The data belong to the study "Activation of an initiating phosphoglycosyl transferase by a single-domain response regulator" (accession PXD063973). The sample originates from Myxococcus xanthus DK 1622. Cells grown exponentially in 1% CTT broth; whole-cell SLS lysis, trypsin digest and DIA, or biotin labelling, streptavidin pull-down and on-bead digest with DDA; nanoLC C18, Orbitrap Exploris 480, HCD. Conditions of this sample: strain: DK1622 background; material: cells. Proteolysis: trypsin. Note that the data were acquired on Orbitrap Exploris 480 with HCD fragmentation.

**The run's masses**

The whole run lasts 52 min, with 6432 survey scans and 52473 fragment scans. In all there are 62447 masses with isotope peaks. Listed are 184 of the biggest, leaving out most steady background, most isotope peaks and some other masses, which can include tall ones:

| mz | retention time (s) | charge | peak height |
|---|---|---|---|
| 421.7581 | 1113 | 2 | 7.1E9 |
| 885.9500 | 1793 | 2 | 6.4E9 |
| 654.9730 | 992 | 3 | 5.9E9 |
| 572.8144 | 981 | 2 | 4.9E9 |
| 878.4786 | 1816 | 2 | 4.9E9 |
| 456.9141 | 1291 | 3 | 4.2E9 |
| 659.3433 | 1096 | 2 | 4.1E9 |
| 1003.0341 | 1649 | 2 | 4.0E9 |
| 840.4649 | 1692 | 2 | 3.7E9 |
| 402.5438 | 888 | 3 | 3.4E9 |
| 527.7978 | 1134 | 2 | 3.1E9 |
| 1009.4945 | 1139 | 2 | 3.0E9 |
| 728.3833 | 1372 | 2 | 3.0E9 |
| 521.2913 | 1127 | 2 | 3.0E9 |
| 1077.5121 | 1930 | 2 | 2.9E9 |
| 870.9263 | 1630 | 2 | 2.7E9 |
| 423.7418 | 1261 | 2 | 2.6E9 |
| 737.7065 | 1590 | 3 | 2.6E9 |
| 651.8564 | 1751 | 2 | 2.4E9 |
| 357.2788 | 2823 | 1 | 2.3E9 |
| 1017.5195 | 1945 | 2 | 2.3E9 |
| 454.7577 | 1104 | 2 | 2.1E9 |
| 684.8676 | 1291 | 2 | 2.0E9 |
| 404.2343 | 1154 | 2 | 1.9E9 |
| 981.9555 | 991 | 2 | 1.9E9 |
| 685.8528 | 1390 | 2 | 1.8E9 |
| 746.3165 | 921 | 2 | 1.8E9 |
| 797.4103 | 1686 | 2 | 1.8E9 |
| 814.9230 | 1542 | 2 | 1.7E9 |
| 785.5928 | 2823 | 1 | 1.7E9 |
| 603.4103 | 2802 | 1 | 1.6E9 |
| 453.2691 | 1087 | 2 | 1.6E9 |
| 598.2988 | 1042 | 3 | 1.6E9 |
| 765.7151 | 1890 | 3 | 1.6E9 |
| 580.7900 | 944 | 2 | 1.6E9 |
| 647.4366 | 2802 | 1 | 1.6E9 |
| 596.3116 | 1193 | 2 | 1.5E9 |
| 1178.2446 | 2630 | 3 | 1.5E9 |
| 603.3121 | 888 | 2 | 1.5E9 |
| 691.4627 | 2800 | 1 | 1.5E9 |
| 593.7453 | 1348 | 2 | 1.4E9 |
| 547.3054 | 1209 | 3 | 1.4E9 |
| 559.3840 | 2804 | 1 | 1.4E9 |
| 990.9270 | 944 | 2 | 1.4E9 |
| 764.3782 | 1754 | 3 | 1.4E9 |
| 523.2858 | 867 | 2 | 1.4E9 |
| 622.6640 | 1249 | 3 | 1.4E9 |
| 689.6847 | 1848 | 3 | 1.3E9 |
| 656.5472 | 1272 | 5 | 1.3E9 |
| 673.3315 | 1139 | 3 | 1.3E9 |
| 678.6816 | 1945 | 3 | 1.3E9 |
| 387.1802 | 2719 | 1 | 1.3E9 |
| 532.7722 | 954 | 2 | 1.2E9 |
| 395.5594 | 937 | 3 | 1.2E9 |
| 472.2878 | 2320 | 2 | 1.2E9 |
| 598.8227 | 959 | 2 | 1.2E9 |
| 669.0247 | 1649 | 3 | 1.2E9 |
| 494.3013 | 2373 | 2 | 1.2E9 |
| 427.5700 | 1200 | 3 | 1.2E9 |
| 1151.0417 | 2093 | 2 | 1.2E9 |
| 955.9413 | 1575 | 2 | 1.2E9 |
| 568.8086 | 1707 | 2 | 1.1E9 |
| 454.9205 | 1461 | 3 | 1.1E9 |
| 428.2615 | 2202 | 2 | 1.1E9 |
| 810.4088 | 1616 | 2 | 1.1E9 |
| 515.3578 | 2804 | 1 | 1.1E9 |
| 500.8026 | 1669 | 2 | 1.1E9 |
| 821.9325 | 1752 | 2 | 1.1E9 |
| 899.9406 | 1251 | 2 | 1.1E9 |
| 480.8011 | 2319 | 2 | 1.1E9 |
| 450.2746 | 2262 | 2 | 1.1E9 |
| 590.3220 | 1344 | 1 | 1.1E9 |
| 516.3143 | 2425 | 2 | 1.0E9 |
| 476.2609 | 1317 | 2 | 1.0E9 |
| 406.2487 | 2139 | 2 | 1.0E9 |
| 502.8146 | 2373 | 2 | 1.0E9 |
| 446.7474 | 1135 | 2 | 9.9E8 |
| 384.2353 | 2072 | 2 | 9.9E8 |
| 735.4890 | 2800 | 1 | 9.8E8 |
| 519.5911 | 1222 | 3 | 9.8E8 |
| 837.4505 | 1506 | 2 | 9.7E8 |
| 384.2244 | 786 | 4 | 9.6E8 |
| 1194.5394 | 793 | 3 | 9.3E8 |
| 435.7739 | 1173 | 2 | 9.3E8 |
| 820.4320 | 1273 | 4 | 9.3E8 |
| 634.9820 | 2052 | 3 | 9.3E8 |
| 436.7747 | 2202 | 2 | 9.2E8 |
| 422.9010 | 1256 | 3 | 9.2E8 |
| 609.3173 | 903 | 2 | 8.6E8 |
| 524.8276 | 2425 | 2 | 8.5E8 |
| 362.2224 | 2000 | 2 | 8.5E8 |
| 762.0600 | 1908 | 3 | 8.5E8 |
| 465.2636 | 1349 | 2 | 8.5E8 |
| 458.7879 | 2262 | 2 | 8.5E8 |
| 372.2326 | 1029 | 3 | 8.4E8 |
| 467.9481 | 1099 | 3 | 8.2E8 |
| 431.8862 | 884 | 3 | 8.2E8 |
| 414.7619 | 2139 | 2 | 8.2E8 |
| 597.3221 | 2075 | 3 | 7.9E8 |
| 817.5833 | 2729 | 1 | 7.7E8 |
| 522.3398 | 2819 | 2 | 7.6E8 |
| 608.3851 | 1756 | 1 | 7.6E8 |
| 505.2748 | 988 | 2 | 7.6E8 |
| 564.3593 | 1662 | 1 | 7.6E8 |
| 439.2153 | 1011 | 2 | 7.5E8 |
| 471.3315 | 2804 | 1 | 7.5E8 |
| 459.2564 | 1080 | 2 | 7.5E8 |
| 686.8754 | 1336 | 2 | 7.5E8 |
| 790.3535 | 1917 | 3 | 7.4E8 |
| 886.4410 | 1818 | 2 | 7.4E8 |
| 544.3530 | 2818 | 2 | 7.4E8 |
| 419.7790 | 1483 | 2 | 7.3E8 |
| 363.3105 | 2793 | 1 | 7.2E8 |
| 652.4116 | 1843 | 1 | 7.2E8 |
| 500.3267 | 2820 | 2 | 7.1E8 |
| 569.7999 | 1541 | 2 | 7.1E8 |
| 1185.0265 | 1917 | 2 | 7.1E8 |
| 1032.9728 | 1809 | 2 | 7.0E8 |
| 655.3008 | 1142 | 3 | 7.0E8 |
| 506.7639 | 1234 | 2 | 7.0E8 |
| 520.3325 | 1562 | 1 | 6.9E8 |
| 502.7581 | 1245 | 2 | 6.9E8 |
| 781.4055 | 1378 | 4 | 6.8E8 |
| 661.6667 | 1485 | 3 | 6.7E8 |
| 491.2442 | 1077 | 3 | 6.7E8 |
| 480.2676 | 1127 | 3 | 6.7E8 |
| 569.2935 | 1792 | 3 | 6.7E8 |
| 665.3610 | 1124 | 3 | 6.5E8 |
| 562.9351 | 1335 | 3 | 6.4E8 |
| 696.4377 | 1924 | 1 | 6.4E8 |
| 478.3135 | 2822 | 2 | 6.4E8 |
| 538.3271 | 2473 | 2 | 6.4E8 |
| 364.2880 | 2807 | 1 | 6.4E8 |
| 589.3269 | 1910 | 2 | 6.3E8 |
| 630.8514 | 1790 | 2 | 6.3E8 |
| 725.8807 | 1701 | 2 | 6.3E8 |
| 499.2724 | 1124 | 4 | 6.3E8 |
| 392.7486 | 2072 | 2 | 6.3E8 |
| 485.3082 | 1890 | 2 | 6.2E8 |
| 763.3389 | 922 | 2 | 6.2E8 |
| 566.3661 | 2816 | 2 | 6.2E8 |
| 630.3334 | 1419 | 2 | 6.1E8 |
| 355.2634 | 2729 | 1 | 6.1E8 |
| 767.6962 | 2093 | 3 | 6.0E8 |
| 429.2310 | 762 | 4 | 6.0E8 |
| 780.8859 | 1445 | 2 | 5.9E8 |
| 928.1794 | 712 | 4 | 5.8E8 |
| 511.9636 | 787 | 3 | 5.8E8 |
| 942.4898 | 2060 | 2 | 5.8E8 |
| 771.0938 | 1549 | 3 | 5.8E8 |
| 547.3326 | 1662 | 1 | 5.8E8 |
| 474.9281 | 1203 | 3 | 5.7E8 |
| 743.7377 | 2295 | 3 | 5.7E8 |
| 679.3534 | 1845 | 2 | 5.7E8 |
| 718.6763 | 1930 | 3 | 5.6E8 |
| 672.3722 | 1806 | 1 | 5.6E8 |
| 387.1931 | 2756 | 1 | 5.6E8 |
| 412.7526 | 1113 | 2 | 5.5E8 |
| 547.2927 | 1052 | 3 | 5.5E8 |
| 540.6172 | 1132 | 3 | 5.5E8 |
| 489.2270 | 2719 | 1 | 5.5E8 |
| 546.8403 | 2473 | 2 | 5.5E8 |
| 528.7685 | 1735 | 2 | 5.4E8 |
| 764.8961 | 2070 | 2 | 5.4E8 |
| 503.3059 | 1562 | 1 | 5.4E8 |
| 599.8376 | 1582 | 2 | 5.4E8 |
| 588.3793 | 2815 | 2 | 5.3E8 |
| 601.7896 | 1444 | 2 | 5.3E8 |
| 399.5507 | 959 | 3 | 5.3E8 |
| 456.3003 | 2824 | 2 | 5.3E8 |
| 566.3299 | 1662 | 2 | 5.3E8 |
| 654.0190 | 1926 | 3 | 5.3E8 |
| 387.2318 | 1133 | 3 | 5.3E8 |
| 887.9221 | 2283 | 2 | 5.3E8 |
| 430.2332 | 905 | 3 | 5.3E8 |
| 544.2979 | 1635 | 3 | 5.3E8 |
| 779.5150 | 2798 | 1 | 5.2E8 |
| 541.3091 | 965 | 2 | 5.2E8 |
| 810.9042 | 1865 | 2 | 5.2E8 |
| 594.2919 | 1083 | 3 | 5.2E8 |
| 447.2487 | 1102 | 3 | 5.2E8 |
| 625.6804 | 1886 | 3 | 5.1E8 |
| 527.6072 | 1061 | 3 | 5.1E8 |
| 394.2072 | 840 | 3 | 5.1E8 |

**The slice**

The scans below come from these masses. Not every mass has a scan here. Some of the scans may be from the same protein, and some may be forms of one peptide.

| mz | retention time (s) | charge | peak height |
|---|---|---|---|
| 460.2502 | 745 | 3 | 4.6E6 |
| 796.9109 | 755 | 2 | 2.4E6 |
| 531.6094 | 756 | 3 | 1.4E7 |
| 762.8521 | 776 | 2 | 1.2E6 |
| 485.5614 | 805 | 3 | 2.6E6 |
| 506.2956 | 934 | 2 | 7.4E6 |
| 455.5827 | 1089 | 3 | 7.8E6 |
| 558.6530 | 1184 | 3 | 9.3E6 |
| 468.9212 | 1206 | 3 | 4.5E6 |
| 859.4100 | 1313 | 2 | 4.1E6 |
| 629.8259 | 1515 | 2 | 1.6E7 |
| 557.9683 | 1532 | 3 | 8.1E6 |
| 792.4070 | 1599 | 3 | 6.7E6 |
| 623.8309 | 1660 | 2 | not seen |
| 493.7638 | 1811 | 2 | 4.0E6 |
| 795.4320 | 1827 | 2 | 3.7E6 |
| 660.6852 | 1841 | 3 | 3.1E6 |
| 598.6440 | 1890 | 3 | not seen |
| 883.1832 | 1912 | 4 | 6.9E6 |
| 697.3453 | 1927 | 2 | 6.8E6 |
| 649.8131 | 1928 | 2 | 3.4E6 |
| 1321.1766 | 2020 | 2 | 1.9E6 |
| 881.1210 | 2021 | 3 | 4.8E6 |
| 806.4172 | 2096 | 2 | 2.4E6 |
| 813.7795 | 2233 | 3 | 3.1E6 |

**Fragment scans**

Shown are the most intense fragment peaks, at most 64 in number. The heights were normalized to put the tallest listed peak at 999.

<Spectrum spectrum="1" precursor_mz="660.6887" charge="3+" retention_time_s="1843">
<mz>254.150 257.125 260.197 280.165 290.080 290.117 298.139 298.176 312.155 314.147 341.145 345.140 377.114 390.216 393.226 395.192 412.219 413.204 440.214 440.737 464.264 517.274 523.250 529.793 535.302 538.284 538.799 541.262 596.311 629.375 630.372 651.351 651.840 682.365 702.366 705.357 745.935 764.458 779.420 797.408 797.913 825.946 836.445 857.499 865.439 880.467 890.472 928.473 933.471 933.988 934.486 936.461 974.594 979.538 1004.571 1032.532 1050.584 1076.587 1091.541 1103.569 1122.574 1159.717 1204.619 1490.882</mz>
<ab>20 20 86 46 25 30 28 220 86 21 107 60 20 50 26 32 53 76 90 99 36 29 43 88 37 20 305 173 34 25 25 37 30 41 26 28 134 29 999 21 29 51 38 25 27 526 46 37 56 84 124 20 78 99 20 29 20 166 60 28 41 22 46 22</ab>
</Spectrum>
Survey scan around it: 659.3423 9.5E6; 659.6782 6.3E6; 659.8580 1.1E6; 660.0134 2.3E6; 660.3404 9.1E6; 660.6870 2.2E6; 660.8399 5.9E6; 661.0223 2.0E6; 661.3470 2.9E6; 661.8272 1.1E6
Top hit: LSEC(cam)PSFGKPIILYDIK [very likely, 90%]
Source protein: Chromosome partitioning protein ParA (parA, Q1CVJ3)
Peak annotations: 260.20: y2; 538.28: y4; 764.46: y6; 974.59: y8; 1159.72: y10; 1490.88: y13; 745.94: y13^2+; 825.95: y14^2+; 890.47: y15^2+; 933.99: y16^2+; 312.16: b3-H2O; 934.49: y16^2+ iso1
Probable second peptide in the scan: GADPVTPFAAAFR (2+), giving 341.15: b4; 393.23: y3; 440.21: b5; 464.26: y4; 535.30: y5; 541.26: b6; 682.37: y6; 779.42: y7; 880.47: y8; 979.54: y9; 1076.59: y10

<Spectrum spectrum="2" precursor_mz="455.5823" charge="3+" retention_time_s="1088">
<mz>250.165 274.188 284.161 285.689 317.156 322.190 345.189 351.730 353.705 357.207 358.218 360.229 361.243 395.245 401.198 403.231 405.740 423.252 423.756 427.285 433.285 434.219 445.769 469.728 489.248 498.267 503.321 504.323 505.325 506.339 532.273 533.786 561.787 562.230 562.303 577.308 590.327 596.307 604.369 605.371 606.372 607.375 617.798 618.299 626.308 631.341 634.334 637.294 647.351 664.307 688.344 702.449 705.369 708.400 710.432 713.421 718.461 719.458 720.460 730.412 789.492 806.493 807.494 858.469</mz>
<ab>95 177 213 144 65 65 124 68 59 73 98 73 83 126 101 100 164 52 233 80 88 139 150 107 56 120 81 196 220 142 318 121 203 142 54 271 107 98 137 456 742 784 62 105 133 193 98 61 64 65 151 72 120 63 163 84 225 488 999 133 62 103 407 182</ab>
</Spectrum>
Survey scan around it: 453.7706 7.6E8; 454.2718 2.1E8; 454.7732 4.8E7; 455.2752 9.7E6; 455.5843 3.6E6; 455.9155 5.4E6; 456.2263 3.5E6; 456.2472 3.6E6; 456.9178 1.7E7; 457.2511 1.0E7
Top hit: ANIAHQVVEEVR [near certain, 99%]
Source protein: Chromosome partitioning protein ParA (parA, Q1CVJ3)
Peak annotations: 274.19: y2; 403.23: y3; 532.27: y4; 631.34: y5; 730.41: y6; 858.47: y7; 498.27: y8^2+; 533.79: y9^2+; 590.33: y10^2+; 647.35: y11^2+; 618.30: b6-NH3

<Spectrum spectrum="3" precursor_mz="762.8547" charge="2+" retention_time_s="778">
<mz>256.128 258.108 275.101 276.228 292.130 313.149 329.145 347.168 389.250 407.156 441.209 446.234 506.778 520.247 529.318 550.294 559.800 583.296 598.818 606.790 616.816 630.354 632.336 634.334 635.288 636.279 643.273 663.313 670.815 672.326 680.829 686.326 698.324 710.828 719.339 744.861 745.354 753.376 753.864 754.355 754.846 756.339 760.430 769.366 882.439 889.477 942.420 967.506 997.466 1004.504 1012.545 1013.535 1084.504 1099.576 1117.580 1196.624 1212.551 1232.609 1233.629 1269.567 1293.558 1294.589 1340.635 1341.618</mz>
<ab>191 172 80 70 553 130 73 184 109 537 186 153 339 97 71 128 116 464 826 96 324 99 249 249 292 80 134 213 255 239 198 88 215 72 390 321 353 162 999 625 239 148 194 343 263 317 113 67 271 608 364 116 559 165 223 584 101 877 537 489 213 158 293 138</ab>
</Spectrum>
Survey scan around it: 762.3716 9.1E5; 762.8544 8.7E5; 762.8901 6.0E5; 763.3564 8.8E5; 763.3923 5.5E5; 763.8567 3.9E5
Top hit: SPAGQSDIADHVDGR [near certain, 99%]
Source protein: Methyltransferase type 12 domain-containing protein (MXAN_2245, Q1DA57)
Peak annotations: 347.17: y3; 446.23: y4; 583.30: y5; 698.32: y6; 769.37: y7; 882.44: y8; 997.47: y9; 1084.50: y10; 1212.55: y11; 606.79: y11^2+; 1269.57: y12; 635.29: y12^2+; 1340.64: y13; 670.82: y13^2+; 719.34: y14^2+; 256.13: b3; 313.15: b4; 441.21: b5; 643.27: b7; 756.34: b8; 942.42: b10; 1293.56: b13; 710.83: y14-NH3^2+; 753.86: precursor-H2O^2+; 754.36: precursor-NH3^2+
Probable second peptide in the scan: YQDIDEKNETLR (2+), giving 292.13: b2; 389.25: y3; 407.16: b3; 632.34: y5; 760.43: y6; 889.48: y7; 1004.50: y8; 1117.58: y9; 1232.61: y10

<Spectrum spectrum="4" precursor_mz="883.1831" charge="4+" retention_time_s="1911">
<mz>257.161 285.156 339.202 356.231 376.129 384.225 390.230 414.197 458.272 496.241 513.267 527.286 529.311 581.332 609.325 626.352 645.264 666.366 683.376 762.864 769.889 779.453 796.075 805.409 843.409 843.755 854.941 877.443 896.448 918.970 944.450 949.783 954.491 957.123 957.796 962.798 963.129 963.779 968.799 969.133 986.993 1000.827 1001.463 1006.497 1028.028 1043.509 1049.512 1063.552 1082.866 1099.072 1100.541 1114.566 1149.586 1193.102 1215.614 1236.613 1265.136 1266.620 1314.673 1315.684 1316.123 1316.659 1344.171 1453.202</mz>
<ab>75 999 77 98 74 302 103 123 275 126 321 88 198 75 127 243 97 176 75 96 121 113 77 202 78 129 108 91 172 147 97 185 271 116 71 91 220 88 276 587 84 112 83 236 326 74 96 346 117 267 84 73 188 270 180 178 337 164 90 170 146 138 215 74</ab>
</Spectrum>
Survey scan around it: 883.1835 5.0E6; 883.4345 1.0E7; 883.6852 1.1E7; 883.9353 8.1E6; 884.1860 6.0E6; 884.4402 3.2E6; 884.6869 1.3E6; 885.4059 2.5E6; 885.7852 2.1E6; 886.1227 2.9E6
Top hit: ANVVELGC(cam)GTGSSTAAFAQVASHVTGYDIHAPSVR [near certain, 99%]
Source protein: Methyltransferase type 12 domain-containing protein (MXAN_2245, Q1DA57)
Peak annotations: 458.27: y4; 529.31: y5; 666.37: y6; 779.45: y7; 390.23: y7^2+; 1114.57: y10; 1215.61: y11; 1314.67: y12; 769.89: y14^2+; 805.41: y15^2+; 854.94: y16^2+; 918.97: y17^2+; 954.49: y18^2+; 1028.03: y19^2+; 1063.55: y20^2+; 1099.07: y21^2+; 1149.59: y22^2+; 1193.10: y23^2+; 1236.61: y24^2+; 1265.14: y25^2+; 843.76: y25^3+; 877.44: y26^3+; 1344.17: y27^2+; 896.45: y27^3+; 949.78: y28^3+; 968.80: y29^3+; 1006.50: y30^3+; 1049.51: y31^3+; 285.16: b3; 384.23: b4; 513.27: b5; 626.35: b6; 683.38: b7; 843.41: b8; 1001.46: b10; 496.24: b5-NH3; 609.33: b6-NH3; 257.16: a3; 356.23: a4; 376.13: GC(cam)GT internal; 969.13: y29^3+ iso1

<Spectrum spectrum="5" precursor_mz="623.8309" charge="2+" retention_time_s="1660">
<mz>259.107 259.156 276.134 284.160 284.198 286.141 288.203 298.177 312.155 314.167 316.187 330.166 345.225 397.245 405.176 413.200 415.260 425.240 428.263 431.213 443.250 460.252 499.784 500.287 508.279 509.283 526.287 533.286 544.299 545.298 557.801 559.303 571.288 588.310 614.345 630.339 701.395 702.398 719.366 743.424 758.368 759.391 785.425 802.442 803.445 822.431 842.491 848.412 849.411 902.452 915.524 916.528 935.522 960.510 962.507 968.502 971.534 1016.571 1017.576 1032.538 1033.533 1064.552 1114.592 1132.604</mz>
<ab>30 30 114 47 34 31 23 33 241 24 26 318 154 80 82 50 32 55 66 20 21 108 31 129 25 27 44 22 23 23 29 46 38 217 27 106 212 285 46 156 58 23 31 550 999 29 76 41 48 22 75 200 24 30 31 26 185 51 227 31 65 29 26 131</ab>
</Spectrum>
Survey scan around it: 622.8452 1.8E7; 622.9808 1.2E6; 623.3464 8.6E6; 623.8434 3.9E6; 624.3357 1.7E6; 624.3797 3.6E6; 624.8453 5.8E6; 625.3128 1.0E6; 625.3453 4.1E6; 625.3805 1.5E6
Top hit: FQEVLAMPGVR [very likely, 90%]
Source protein: N5-carboxyaminoimidazole ribonucleotide synthase (purK, Q1D9C0)
Peak annotations: 428.26: y4; 559.30: y5; 630.34: y6; 743.42: y7; 842.49: y8; 971.53: y9; 276.13: b2; 405.18: b3; 259.11: b2-NH3
Probable second peptide in the scan: LDTITLQDLGR (2+), giving 330.17: b3; 345.23: y3; 443.25: b4; 460.25: y4; 544.30: b5; 588.31: y5; 701.40: y6; 802.44: y7; 915.52: y8; 1016.57: y9

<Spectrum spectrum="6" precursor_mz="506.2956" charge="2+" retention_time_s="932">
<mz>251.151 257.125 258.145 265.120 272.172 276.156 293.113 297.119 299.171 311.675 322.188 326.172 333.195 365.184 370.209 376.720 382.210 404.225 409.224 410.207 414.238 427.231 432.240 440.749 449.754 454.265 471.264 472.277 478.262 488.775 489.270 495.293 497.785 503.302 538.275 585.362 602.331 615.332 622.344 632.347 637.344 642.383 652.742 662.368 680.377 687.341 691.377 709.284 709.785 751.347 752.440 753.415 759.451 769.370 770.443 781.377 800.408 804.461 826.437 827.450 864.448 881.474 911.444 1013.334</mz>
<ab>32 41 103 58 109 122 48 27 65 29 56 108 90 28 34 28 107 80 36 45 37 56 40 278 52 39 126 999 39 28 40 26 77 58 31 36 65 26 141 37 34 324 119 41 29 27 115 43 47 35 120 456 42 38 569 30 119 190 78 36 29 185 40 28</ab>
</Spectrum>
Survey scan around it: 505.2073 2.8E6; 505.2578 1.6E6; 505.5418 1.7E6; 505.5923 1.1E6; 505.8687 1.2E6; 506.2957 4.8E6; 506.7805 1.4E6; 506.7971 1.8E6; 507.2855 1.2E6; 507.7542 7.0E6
Top hit: LQQGIPVEK [near certain, 99%]
Source protein: Nucleotide-binding protein MXAN_1478 (MXAN_1478, Q1DC88)
Peak annotations: 276.16: y2; 472.28: y4; 585.36: y5; 642.38: y6; 770.44: y7; 449.75: y8^2+; 370.21: b3; 427.23: b4; 258.15: y2-H2O; 454.27: y4-H2O; 753.42: y7-NH3; 376.72: y7-H2O^2+; 881.47: y8-NH3; 440.75: y8-H2O^2+; 409.22: b4-H2O; 410.21: b4-NH3; 497.79: precursor-NH3^2+; 257.13: QQ internal; 299.17: QGI internal; 326.17: PVE internal

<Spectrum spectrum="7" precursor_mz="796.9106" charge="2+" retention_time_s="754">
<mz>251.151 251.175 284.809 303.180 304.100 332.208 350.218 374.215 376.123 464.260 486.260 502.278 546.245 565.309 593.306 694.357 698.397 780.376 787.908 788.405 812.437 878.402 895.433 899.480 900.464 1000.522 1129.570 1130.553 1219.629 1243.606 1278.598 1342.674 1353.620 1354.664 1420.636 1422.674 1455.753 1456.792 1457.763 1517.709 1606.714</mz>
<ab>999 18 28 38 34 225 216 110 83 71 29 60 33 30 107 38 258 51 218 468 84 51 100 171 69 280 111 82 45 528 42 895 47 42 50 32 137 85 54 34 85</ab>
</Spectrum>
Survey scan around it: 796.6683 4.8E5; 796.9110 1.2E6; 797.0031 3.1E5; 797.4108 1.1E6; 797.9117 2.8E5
Top hit: HLVNETSNPVQAQR [near certain, 99%]
Source protein: Methyltransferase type 12 domain-containing protein (MXAN_2245, Q1DA57)
Peak annotations: 303.18: y2; 374.22: y3; 502.28: y4; 698.40: y6; 812.44: y7; 899.48: y8; 1000.52: y9; 1129.57: y10; 1243.61: y11; 1342.67: y12; 1455.75: y13; 251.15: b2; 350.22: b3; 464.26: b4; 593.31: b5; 694.36: b6; 895.43: b8; 1219.63: b11; 332.21: b3-H2O; 878.40: b8-NH3; 565.31: a5; 787.91: precursor-H2O^2+; 788.41: precursor-NH3^2+

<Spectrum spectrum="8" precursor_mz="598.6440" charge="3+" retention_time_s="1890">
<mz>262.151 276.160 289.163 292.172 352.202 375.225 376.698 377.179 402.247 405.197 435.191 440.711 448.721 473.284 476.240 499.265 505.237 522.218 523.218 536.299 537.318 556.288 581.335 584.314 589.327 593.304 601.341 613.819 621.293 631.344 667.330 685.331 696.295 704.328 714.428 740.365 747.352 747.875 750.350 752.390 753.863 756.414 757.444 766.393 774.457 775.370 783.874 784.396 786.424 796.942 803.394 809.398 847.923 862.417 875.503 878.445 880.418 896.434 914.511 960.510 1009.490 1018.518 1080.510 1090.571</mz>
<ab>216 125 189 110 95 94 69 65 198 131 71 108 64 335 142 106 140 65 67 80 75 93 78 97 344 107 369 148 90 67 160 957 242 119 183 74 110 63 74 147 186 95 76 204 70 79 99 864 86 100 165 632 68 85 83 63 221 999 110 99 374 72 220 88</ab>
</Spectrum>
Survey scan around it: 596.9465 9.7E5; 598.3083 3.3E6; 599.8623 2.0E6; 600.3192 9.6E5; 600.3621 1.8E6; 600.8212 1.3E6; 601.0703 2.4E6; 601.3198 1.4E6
Top hit: EAHSAAELAEAIQALGGR [near certain, 99%]
Source protein: N5-carboxyaminoimidazole ribonucleotide synthase (purK, Q1D9C0)
Peak annotations: 289.16: y3; 402.25: y4; 473.28: y5; 601.34: y6; 714.43: y7; 914.51: y9; 696.30: b7; 405.20: b8^2+; 880.42: b9; 440.71: b9^2+; 505.24: b10^2+; 1080.51: b11; 584.31: y6-NH3; 862.42: b9-H2O

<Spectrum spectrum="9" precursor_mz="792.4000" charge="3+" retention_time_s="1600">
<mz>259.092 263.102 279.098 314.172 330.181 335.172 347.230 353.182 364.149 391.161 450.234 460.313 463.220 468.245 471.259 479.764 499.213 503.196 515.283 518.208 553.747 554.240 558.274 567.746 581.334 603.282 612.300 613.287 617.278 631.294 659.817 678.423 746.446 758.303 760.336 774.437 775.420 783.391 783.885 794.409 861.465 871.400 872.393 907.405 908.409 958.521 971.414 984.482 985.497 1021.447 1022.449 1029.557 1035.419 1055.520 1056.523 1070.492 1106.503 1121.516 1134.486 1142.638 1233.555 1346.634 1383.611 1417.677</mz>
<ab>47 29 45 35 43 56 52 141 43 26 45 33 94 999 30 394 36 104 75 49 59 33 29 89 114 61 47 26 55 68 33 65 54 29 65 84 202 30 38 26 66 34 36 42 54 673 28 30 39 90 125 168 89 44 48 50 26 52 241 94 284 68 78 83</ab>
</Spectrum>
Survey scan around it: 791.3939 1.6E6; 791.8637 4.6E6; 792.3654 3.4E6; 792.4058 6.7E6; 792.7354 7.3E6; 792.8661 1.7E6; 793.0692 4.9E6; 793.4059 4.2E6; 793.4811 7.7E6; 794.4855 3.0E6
Top hit: YDFQGTHADVVLAPDNTAITVK [near certain, 99%]
Source protein: Nucleotide-binding protein MXAN_1478 (MXAN_1478, Q1DC88)
Peak annotations: 347.23: y3; 460.31: y4; 746.45: y7; 861.47: y8; 958.52: y9; 479.76: y9^2+; 1029.56: y10; 515.28: y10^2+; 1142.64: y11; 279.10: b2; 1035.42: b9; 518.21: b9^2+; 1134.49: b10; 567.75: b10^2+; 1233.56: b11; 617.28: b11^2+; 1346.63: b12; 1417.68: b13; 872.39: b16^2+; 263.10: DF internal; 314.17: DVV internal; 391.16: DFQ internal; 499.21: PDNTA internal; 612.30: PDNTAI internal
Probable second peptide in the scan: VTFDVNFEKPEEE (2+), giving 463.22: b4; 503.20: y4; 631.29: y5; 760.34: y6; 907.41: y7; 1021.45: y8

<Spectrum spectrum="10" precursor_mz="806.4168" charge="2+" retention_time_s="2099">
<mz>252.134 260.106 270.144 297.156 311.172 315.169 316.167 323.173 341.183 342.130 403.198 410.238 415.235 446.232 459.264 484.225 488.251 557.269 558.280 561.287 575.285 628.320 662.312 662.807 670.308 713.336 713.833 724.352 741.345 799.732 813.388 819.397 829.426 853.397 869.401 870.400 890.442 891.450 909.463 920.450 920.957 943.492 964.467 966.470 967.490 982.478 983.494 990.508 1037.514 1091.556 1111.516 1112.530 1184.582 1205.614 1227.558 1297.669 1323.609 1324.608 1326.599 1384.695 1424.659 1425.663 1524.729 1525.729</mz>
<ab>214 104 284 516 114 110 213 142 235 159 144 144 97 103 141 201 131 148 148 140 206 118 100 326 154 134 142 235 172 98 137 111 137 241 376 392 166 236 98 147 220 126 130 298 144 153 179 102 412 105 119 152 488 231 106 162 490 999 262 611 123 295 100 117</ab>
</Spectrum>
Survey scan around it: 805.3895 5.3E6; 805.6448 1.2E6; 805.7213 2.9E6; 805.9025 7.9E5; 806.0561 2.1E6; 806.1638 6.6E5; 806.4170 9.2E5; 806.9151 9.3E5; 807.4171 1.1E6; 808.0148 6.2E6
Top hit: NISLFALEYGDIEK [near certain, 99%]
Source protein: Nucleotide-binding protein MXAN_1478 (MXAN_1478, Q1DC88)
Peak annotations: 561.29: y5; 724.35: y6; 853.40: y7; 966.47: y8; 1037.51: y9; 1184.58: y10; 1297.67: y11; 1384.70: y12; 315.17: b3; 297.16: b3-H2O; 410.24: b4-H2O

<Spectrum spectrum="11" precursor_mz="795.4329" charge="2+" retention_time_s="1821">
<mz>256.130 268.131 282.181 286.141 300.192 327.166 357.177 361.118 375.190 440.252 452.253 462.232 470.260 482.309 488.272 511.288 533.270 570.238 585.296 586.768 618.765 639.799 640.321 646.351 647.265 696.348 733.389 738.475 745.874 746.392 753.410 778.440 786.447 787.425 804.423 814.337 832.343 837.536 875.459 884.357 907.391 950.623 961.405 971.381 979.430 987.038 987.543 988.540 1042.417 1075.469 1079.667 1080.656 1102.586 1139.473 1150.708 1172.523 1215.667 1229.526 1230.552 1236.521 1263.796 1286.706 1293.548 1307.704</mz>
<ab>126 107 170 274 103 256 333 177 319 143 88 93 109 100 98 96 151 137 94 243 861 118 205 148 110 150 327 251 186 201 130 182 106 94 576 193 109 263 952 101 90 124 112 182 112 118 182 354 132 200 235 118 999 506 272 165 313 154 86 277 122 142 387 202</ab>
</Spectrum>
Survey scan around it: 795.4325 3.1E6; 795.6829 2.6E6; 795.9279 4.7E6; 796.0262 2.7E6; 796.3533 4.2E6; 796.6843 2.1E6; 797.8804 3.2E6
Top hit: TTTAINLAASLASAER [very likely, 90%]
Source protein: Chromosome partitioning protein ParA (parA, Q1CVJ3)
Peak annotations: 462.23: y4; 533.27: y5; 646.35: y6; 733.39: y7; 804.42: y8; 875.46: y9; 988.54: y10; 1102.59: y11; 375.19: b4; 488.27: b5; 786.45: b8; 1215.67: b13; 1286.71: b14; 286.14: b3-H2O; 357.18: b4-H2O; 470.26: b5-H2O; 585.30: b6-NH3
Probable second peptide in the scan: AC(cam)EAEGLTFIGPPASAM(ox)DSMGEK (3+), giving 361.12: b3; 884.36: y8; 971.38: y9; 1042.42: y10; 1139.47: y11; 1236.52: y12; 1293.55: y13

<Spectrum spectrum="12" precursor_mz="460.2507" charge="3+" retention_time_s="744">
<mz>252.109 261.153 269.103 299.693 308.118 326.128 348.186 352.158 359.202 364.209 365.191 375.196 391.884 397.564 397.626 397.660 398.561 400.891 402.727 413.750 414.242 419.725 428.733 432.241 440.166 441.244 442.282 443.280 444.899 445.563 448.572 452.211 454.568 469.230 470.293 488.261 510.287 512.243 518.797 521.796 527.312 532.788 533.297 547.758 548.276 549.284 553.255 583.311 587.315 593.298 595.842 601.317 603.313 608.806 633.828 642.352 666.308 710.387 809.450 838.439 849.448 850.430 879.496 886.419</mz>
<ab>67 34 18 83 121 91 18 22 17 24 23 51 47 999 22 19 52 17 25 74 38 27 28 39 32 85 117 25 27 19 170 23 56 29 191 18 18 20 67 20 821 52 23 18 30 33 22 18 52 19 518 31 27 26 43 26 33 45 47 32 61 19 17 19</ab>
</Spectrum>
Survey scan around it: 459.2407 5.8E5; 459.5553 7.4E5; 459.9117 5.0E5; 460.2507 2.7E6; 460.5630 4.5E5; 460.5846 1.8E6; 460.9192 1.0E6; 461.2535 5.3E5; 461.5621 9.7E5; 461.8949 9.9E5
Top hit: not identified

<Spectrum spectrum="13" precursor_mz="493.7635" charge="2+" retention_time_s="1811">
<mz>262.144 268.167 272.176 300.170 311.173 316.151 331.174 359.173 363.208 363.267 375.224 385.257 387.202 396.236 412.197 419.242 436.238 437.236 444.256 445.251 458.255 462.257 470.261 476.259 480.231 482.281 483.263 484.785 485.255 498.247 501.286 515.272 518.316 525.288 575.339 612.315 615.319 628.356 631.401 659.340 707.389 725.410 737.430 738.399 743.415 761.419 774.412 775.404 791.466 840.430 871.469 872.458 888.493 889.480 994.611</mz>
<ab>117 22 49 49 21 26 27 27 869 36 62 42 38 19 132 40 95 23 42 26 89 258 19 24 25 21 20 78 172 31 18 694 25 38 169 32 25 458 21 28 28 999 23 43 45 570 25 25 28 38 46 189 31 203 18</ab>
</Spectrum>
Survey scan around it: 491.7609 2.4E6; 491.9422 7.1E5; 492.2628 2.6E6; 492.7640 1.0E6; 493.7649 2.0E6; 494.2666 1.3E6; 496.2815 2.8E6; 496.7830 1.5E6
Top hit: GGFPLGPWR [near certain, 98%]
Source protein: N5-carboxyaminoimidazole ribonucleotide synthase (purK, Q1D9C0)
Peak annotations: 458.26: y3; 515.27: y4; 628.36: y5; 725.41: y6; 363.21: y6^2+; 359.17: b4; 498.25: y4-NH3; 485.26: precursor-NH3^2+; 268.17: PLG internal

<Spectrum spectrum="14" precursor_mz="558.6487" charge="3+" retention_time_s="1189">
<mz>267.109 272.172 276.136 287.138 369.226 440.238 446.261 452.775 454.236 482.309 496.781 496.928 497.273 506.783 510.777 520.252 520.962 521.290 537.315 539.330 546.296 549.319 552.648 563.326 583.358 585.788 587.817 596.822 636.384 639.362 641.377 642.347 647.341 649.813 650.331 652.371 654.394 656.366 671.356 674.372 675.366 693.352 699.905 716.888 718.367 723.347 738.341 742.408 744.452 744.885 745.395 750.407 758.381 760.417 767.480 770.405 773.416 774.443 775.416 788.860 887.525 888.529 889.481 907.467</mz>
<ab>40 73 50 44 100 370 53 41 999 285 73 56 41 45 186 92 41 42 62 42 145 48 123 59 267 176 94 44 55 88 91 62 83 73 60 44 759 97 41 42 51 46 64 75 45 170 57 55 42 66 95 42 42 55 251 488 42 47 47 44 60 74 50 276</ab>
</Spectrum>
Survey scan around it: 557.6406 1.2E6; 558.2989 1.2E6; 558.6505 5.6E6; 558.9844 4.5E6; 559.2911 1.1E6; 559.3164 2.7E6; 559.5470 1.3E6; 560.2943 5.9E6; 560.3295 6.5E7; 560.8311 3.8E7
Top hit: IRELEEHIATPPLR [very likely, 90%]
Source protein: Methyltransferase type 12 domain-containing protein (MXAN_2245, Q1DA57)
Peak annotations: 482.31: y4; 583.36: y5; 654.39: y6; 767.48: y7; 452.78: y8^2+; 770.41: b6; 907.47: b7; 454.24: b7^2+; 510.78: b8^2+; 546.30: b9^2+; 596.82: b10^2+; 636.38: y6-H2O; 587.82: b10-H2O^2+; 742.41: a6; 552.65: precursor-H2O^3+; 267.11: EH internal

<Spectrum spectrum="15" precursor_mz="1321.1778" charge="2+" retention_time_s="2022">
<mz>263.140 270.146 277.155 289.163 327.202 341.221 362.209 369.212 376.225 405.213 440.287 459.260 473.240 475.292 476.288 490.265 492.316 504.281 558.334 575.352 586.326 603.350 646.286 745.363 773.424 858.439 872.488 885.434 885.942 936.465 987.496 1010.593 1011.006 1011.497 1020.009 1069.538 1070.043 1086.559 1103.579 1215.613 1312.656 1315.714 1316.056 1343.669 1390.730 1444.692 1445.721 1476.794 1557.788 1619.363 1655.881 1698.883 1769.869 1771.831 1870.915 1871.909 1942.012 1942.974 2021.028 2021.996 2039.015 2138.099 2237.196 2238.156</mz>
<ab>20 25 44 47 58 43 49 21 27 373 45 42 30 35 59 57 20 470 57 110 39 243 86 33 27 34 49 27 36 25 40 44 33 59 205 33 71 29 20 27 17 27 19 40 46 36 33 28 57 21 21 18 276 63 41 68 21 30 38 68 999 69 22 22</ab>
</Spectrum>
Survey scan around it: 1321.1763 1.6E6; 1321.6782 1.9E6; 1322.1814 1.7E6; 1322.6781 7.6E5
Top hit: YLQVVPATPDLTGAEVELVNQDNR [near certain, 99%]
Source protein: Chromosome partitioning protein ParA (parA, Q1CVJ3)
Peak annotations: 289.16: y2; 646.29: y5; 745.36: y6; 858.44: y7; 987.50: y8; 1086.56: y9; 1215.61: y10; 1343.67: y12; 1444.69: y13; 1557.79: y14; 1769.87: y16; 885.43: y16^2+; 1870.92: y17; 2039.02: y19; 1020.01: y19^2+; 2138.10: y20; 1069.54: y20^2+; 277.16: b2; 405.21: b3; 504.28: b4; 603.35: b5; 872.49: b8; 2238.16: b21; 2021.03: y19-H2O; 2022.00: y19-NH3; 1011.01: y19-H2O^2+; 1011.50: y19-NH3^2+; 586.33: b5-NH3; 476.29: a4; 575.35: a5; 1312.66: precursor-NH3^2+; 270.15: PAT internal; 327.20: QVV internal; 341.22: LQV internal; 369.21: VPAT internal; 440.29: LQVV internal; 885.94: y16^2+ iso1; 1070.04: y20^2+ iso1; 1871.91: y17 iso1

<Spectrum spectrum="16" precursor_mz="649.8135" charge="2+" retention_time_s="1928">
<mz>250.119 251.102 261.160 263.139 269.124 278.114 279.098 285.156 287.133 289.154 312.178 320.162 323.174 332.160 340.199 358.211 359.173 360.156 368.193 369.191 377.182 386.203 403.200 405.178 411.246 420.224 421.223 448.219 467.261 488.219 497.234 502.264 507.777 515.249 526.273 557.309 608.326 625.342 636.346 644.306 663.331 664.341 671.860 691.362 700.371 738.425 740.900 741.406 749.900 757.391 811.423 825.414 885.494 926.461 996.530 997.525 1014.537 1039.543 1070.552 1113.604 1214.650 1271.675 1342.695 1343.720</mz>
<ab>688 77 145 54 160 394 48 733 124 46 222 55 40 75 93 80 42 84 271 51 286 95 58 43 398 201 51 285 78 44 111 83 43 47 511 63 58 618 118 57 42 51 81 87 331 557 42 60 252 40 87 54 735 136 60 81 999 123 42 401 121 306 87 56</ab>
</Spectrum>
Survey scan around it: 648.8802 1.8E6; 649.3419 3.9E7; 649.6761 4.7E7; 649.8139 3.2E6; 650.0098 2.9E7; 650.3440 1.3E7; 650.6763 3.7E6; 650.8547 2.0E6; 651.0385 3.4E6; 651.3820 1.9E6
Top hit: LDMQFINFRD [very likely, 90%]
Source protein: Nucleotide-binding protein MXAN_1478 (MXAN_1478, Q1DC88)
Peak annotations: 664.34: y5; 811.42: y6; 360.16: b3; 488.22: b4; 332.16: a3

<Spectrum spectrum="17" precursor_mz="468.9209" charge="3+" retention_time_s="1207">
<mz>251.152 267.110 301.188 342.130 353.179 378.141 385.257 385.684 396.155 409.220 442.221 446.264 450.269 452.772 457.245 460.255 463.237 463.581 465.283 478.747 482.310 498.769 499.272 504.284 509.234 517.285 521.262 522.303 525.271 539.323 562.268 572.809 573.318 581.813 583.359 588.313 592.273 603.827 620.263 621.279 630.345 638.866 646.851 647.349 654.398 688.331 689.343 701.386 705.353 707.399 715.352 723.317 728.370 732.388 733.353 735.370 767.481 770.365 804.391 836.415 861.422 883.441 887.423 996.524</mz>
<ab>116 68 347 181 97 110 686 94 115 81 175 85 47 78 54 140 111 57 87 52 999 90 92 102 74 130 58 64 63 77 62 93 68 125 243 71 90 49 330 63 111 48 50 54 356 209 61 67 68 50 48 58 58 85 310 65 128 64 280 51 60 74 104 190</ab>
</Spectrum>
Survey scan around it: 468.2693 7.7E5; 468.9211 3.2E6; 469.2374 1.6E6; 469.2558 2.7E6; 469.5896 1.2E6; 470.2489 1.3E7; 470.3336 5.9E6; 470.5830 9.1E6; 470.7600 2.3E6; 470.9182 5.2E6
Relative to scan 14, the neutral mass is about 269.18 Da lighter. The peaks in common include that scan's y4, y5, y6, y7 and y8^2+.
Top hit: ELEEHIATPPLR [near certain, 99%]
Source protein: Methyltransferase type 12 domain-containing protein (MXAN_2245, Q1DA57)
Peak annotations: 385.26: y3; 482.31: y4; 583.36: y5; 654.40: y6; 767.48: y7; 452.77: y8^2+; 517.29: y9^2+; 581.81: y10^2+; 465.28: y4-NH3; 572.81: y10-H2O^2+; 620.26: b5-H2O; 733.35: b6-H2O; 804.39: b7-H2O; 251.15: HI internal; 267.11: EH internal; 378.14: EEH-H2O internal; 396.16: EEH internal; 509.23: LEEH internal
Probable second peptide in the scan: TYRPDHLIPEDAYPGK (4+), giving 301.19: y3; 770.37: b6; 883.44: b7; 996.52: b8

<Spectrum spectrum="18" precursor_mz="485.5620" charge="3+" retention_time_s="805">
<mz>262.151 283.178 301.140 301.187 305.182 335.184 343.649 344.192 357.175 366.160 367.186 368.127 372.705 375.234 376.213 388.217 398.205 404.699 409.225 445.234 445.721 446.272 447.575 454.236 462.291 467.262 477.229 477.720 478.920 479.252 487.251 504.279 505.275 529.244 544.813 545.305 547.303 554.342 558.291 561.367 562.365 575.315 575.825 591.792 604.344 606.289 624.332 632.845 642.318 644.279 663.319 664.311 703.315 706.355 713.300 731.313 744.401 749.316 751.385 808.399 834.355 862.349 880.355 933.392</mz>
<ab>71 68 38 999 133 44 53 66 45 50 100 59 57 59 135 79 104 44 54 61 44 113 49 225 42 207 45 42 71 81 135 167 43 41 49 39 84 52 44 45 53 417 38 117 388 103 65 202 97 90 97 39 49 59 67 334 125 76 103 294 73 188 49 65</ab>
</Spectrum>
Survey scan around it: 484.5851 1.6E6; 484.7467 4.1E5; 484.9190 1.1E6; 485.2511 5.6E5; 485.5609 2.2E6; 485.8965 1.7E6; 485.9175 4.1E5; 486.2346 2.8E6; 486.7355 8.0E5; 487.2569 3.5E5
Top hit: ENFRDSMAQASAK [near certain, 99%]
Source protein: Methyltransferase type 12 domain-containing protein (MXAN_2245, Q1DA57)
Peak annotations: 305.18: y3; 376.21: y4; 504.28: y5; 575.32: y6; 706.36: y7; 606.29: y11^2+; 663.32: y12^2+; 749.32: b6; 880.36: b7; 487.25: y5-NH3; 558.29: y6-NH3; 529.24: b4-H2O; 644.28: b5-H2O; 731.31: b6-H2O; 366.16: b6-H2O^2+; 862.35: b7-H2O; 933.39: b8-H2O
Probable second peptide in the scan: YGM(ox)GTAISR (2+), giving 262.15: y2; 368.13: b3; 375.23: y3; 446.27: y4; 604.34: y6; 808.40: y8

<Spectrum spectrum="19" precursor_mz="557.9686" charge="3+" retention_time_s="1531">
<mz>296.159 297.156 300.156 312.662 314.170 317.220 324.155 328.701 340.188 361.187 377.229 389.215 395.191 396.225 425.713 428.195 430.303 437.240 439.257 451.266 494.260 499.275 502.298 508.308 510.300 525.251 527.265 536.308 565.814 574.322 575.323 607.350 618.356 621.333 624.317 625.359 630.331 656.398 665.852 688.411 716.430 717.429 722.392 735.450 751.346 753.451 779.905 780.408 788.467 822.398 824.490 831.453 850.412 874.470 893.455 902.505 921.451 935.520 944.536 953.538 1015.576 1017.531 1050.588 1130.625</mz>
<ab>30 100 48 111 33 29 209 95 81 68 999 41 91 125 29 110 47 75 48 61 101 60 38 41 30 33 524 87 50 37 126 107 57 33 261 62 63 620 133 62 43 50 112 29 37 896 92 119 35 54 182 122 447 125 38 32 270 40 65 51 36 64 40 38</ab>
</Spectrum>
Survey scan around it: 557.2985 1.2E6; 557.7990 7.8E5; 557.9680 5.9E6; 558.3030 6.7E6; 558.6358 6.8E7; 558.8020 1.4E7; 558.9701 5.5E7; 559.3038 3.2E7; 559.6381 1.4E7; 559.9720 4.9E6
Top hit: IDLAELDNAVNQTKK [very likely, 90%]
Source protein: Nucleotide-binding protein MXAN_1478 (MXAN_1478, Q1DC88)
Peak annotations: 618.36: y5; 717.43: y6; 788.47: y7; 902.51: y8; 1017.53: y9; 1130.63: y10; 565.81: y10^2+; 630.33: y11^2+; 665.85: y12^2+; 722.39: y13^2+; 779.91: y14^2+; 621.33: y11-H2O^2+; 780.41: y14^2+ iso1
Probable second peptide in the scan: VPAQMPPEAPPELVAK (3+), giving 317.22: y3; 396.23: b4; 430.30: y4; 527.27: b5; 624.32: b6; 656.40: y6; 753.45: y7; 824.49: y8; 850.41: b8; 921.45: b9; 1050.59: y10

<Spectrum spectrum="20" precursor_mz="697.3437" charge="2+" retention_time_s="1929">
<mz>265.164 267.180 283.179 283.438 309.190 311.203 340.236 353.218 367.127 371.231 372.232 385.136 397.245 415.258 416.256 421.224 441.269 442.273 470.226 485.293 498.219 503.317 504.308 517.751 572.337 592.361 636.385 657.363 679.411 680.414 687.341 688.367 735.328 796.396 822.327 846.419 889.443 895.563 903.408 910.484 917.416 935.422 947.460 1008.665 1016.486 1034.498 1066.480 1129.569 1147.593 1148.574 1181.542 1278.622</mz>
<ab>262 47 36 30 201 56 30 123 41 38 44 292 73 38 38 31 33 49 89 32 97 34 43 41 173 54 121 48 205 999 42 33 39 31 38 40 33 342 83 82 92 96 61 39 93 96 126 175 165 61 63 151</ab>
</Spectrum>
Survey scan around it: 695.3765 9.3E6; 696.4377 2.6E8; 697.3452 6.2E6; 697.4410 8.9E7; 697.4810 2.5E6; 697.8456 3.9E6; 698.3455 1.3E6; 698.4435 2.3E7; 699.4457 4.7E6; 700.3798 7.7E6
Top hit: LVYFDAHTSLMP [near certain, 99%]
Source protein: Methyltransferase type 12 domain-containing protein (MXAN_2245, Q1DA57)
Peak annotations: 1181.54: y10; 846.42: b7; 947.46: b8; 1034.50: b9; 517.75: b9^2+; 1147.59: b10; 1278.62: b11; 1016.49: b9-H2O; 1129.57: b10-H2O

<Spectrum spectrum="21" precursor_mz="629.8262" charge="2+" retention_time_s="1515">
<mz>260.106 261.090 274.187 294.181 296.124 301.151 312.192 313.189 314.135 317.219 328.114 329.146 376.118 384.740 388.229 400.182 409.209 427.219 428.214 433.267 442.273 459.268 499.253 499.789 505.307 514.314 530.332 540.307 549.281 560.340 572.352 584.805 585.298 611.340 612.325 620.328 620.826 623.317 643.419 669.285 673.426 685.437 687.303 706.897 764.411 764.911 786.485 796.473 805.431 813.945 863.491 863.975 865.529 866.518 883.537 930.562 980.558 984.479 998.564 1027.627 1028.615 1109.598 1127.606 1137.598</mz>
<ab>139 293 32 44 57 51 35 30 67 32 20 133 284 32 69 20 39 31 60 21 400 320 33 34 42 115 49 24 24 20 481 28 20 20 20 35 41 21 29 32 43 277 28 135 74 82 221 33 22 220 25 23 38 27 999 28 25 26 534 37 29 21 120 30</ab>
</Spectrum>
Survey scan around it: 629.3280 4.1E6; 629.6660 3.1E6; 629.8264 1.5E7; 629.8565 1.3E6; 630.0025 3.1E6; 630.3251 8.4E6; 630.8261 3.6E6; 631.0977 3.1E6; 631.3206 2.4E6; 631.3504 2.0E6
Top hit: MEDPTLLANVR [near certain, 99%]
Source protein: Methyltransferase type 12 domain-containing protein (MXAN_2245, Q1DA57)
Peak annotations: 274.19: y2; 388.23: y3; 459.27: y4; 572.35: y5; 685.44: y6; 786.49: y7; 883.54: y8; 442.27: y8^2+; 998.56: y9; 499.79: y9^2+; 1127.61: y10; 261.09: b2; 376.12: b3; 687.30: b6; 384.74: y7-H2O^2+; 865.53: y8-H2O; 866.52: y8-NH3; 433.27: y8-H2O^2+; 980.56: y9-H2O; 1109.60: y10-H2O; 669.29: b6-H2O; 620.83: precursor-H2O^2+; 294.18: PTL-H2O internal; 296.12: DPT-H2O internal; 312.19: PTL internal; 314.14: DPT internal; 427.22: DPTL internal

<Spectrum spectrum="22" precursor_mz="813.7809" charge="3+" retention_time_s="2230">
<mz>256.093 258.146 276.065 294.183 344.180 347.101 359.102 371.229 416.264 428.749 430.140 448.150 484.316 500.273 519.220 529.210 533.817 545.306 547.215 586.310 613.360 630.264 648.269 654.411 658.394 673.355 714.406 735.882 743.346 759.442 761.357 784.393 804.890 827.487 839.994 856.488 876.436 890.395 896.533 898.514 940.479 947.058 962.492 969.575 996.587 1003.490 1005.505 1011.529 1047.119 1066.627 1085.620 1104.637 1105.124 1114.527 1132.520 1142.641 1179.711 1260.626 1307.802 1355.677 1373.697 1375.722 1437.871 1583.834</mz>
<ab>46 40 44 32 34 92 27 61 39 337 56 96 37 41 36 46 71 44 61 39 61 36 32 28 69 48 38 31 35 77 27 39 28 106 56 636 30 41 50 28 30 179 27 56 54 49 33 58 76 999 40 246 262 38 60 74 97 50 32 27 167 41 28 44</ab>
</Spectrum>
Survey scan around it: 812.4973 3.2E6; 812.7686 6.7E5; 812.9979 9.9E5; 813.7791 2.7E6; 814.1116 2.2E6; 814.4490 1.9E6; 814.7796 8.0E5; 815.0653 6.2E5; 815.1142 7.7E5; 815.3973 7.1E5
Top hit: AC(cam)DTVTLEIEKIPLPTLEAVAR [near certain, 99%]
Source protein: N5-carboxyaminoimidazole ribonucleotide synthase (purK, Q1D9C0)
Peak annotations: 416.26: y4; 545.31: y5; 658.39: y6; 759.44: y7; 856.49: y8; 428.75: y8^2+; 969.58: y9; 1066.63: y10; 533.82: y10^2+; 1179.71: y11; 1307.80: y12; 654.41: y12^2+; 839.99: y15^2+; 896.53: y16^2+; 947.06: y17^2+; 996.59: y18^2+; 1047.12: y19^2+; 1104.64: y20^2+; 347.10: b3; 448.15: b4; 547.22: b5; 648.27: b6; 761.36: b7; 890.40: b8; 1003.49: b9; 1132.52: b10; 1260.63: b11; 1373.70: b12; 735.88: b13^2+; 1583.83: b14; 430.14: b4-H2O; 529.21: b5-H2O; 630.26: b6-H2O; 743.35: b7-H2O; 1114.53: b10-H2O; 1355.68: b12-H2O; 258.15: EK internal; 276.07: C(cam)D internal; 344.18: TLE internal; 371.23: IEK internal; 484.32: IEKI internal; 500.27: EIEK internal

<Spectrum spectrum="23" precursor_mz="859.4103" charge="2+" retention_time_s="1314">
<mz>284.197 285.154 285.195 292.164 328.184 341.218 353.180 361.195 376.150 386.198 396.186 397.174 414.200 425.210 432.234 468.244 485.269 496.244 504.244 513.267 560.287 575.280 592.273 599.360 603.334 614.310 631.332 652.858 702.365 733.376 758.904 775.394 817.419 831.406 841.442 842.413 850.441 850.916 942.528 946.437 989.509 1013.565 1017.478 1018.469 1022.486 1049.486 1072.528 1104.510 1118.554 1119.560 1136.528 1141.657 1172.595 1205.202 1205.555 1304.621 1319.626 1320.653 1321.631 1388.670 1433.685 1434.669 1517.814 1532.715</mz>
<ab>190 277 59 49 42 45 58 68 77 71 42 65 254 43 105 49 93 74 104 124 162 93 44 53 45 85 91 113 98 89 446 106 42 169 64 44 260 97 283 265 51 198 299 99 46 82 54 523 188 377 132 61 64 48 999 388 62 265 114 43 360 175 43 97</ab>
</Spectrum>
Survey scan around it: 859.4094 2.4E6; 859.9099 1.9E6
Top hit: GQVEVTSADEAAQAWR [near certain, 99%]
Source protein: N5-carboxyaminoimidazole ribonucleotide synthase (purK, Q1D9C0)
Peak annotations: 361.20: y2; 432.23: y3; 560.29: y4; 631.33: y5; 702.37: y6; 831.41: y7; 946.44: y8; 1017.48: y9; 1104.51: y10; 1205.56: y11; 1304.62: y12; 1433.69: y13; 1532.72: y14; 285.15: b3; 414.20: b4; 513.27: b5; 614.31: b6; 396.19: b4-H2O; 397.17: b4-NH3; 496.24: b5-NH3; 485.27: a5; 328.18: VEV internal
Probable second peptide in the scan: AVIINSPGNPTGAVYSR (2+), giving 284.20: b3; 425.21: y3; 850.44: y8; 1118.55: y11; 1319.63: y13

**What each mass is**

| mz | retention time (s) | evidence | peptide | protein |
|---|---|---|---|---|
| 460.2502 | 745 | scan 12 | unlabelled | - |
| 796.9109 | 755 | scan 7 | HLVNETSNPVQAQR | Methyltransferase type 12 domain-containing protein (Q1DA57) |
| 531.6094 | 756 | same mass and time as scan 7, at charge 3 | HLVNETSNPVQAQR | Methyltransferase type 12 domain-containing protein (Q1DA57) |
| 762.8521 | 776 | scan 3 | SPAGQSDIADHVDGR | Methyltransferase type 12 domain-containing protein (Q1DA57) |
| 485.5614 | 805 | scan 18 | ENFRDSMAQASAK | Methyltransferase type 12 domain-containing protein (Q1DA57) |
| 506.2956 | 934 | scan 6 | LQQGIPVEK | MXAN_1478 |
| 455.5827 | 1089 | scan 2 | ANIAHQVVEEVR | parA |
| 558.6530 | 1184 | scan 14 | IRELEEHIATPPLR | Methyltransferase type 12 domain-containing protein (Q1DA57) |
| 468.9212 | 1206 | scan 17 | ELEEHIATPPLR | Methyltransferase type 12 domain-containing protein (Q1DA57) |
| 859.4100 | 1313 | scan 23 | GQVEVTSADEAAQAWR | purK |
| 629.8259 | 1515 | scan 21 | MEDPTLLANVR | Methyltransferase type 12 domain-containing protein (Q1DA57) |
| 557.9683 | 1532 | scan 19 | IDLAELDNAVNQTKK | MXAN_1478 |
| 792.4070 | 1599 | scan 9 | YDFQGTHADVVLAPDNTAITVK | MXAN_1478 |
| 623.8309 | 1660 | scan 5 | FQEVLAMPGVR | purK |
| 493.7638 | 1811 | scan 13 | GGFPLGPWR | purK |
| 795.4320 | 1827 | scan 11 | TTTAINLAASLASAER | parA |
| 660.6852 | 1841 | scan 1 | LSEC(cam)PSFGKPIILYDIK | parA |
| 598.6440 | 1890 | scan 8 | EAHSAAELAEAIQALGGR | purK |
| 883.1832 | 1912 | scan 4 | ANVVELGC(cam)GTGSSTAAFAQVASHVTGYDIHAPSVR | Methyltransferase type 12 domain-containing protein (Q1DA57) |
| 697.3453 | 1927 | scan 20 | LVYFDAHTSLMP | Methyltransferase type 12 domain-containing protein (Q1DA57) |
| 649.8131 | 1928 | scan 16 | LDMQFINFRD | MXAN_1478 |
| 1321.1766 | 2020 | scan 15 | YLQVVPATPDLTGAEVELVNQDNR | parA |
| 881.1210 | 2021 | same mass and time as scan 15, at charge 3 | YLQVVPATPDLTGAEVELVNQDNR | parA |
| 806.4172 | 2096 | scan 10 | NISLFALEYGDIEK | MXAN_1478 |
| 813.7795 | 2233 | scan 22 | AC(cam)DTVTLEIEKIPLPTLEAVAR | purK |

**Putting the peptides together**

- Scans 1, 2, 11 and 15: 4 peptides of Chromosome partitioning protein ParA (parA, Q1CVJ3). These scans cover residues 37-52, 101-124, 210-221 and 239-255 of its 283 residues.
- Scans 3, 4, 7, 14, 17, 18, 20 and 21: 8 peptides of Methyltransferase type 12 domain-containing protein (MXAN_2245, Q1DA57). These scans cover residues 10-20, 38-52, 73-107, 186-197, 217-229, 324-337 and 352-365 of its 401 residues.
- Scans 5, 8, 13, 22 and 23: 5 peptides of N5-carboxyaminoimidazole ribonucleotide synthase (purK, Q1D9C0). These scans cover residues 70-91, 118-144, 158-173 and 329-339 of its 380 residues.
- Scans 6, 9, 10, 16 and 19: 5 peptides of Nucleotide-binding protein MXAN_1478 (MXAN_1478, Q1DC88). These scans cover residues 10-24, 30-51, 73-86, 98-106 and 156-165 of its 165 residues.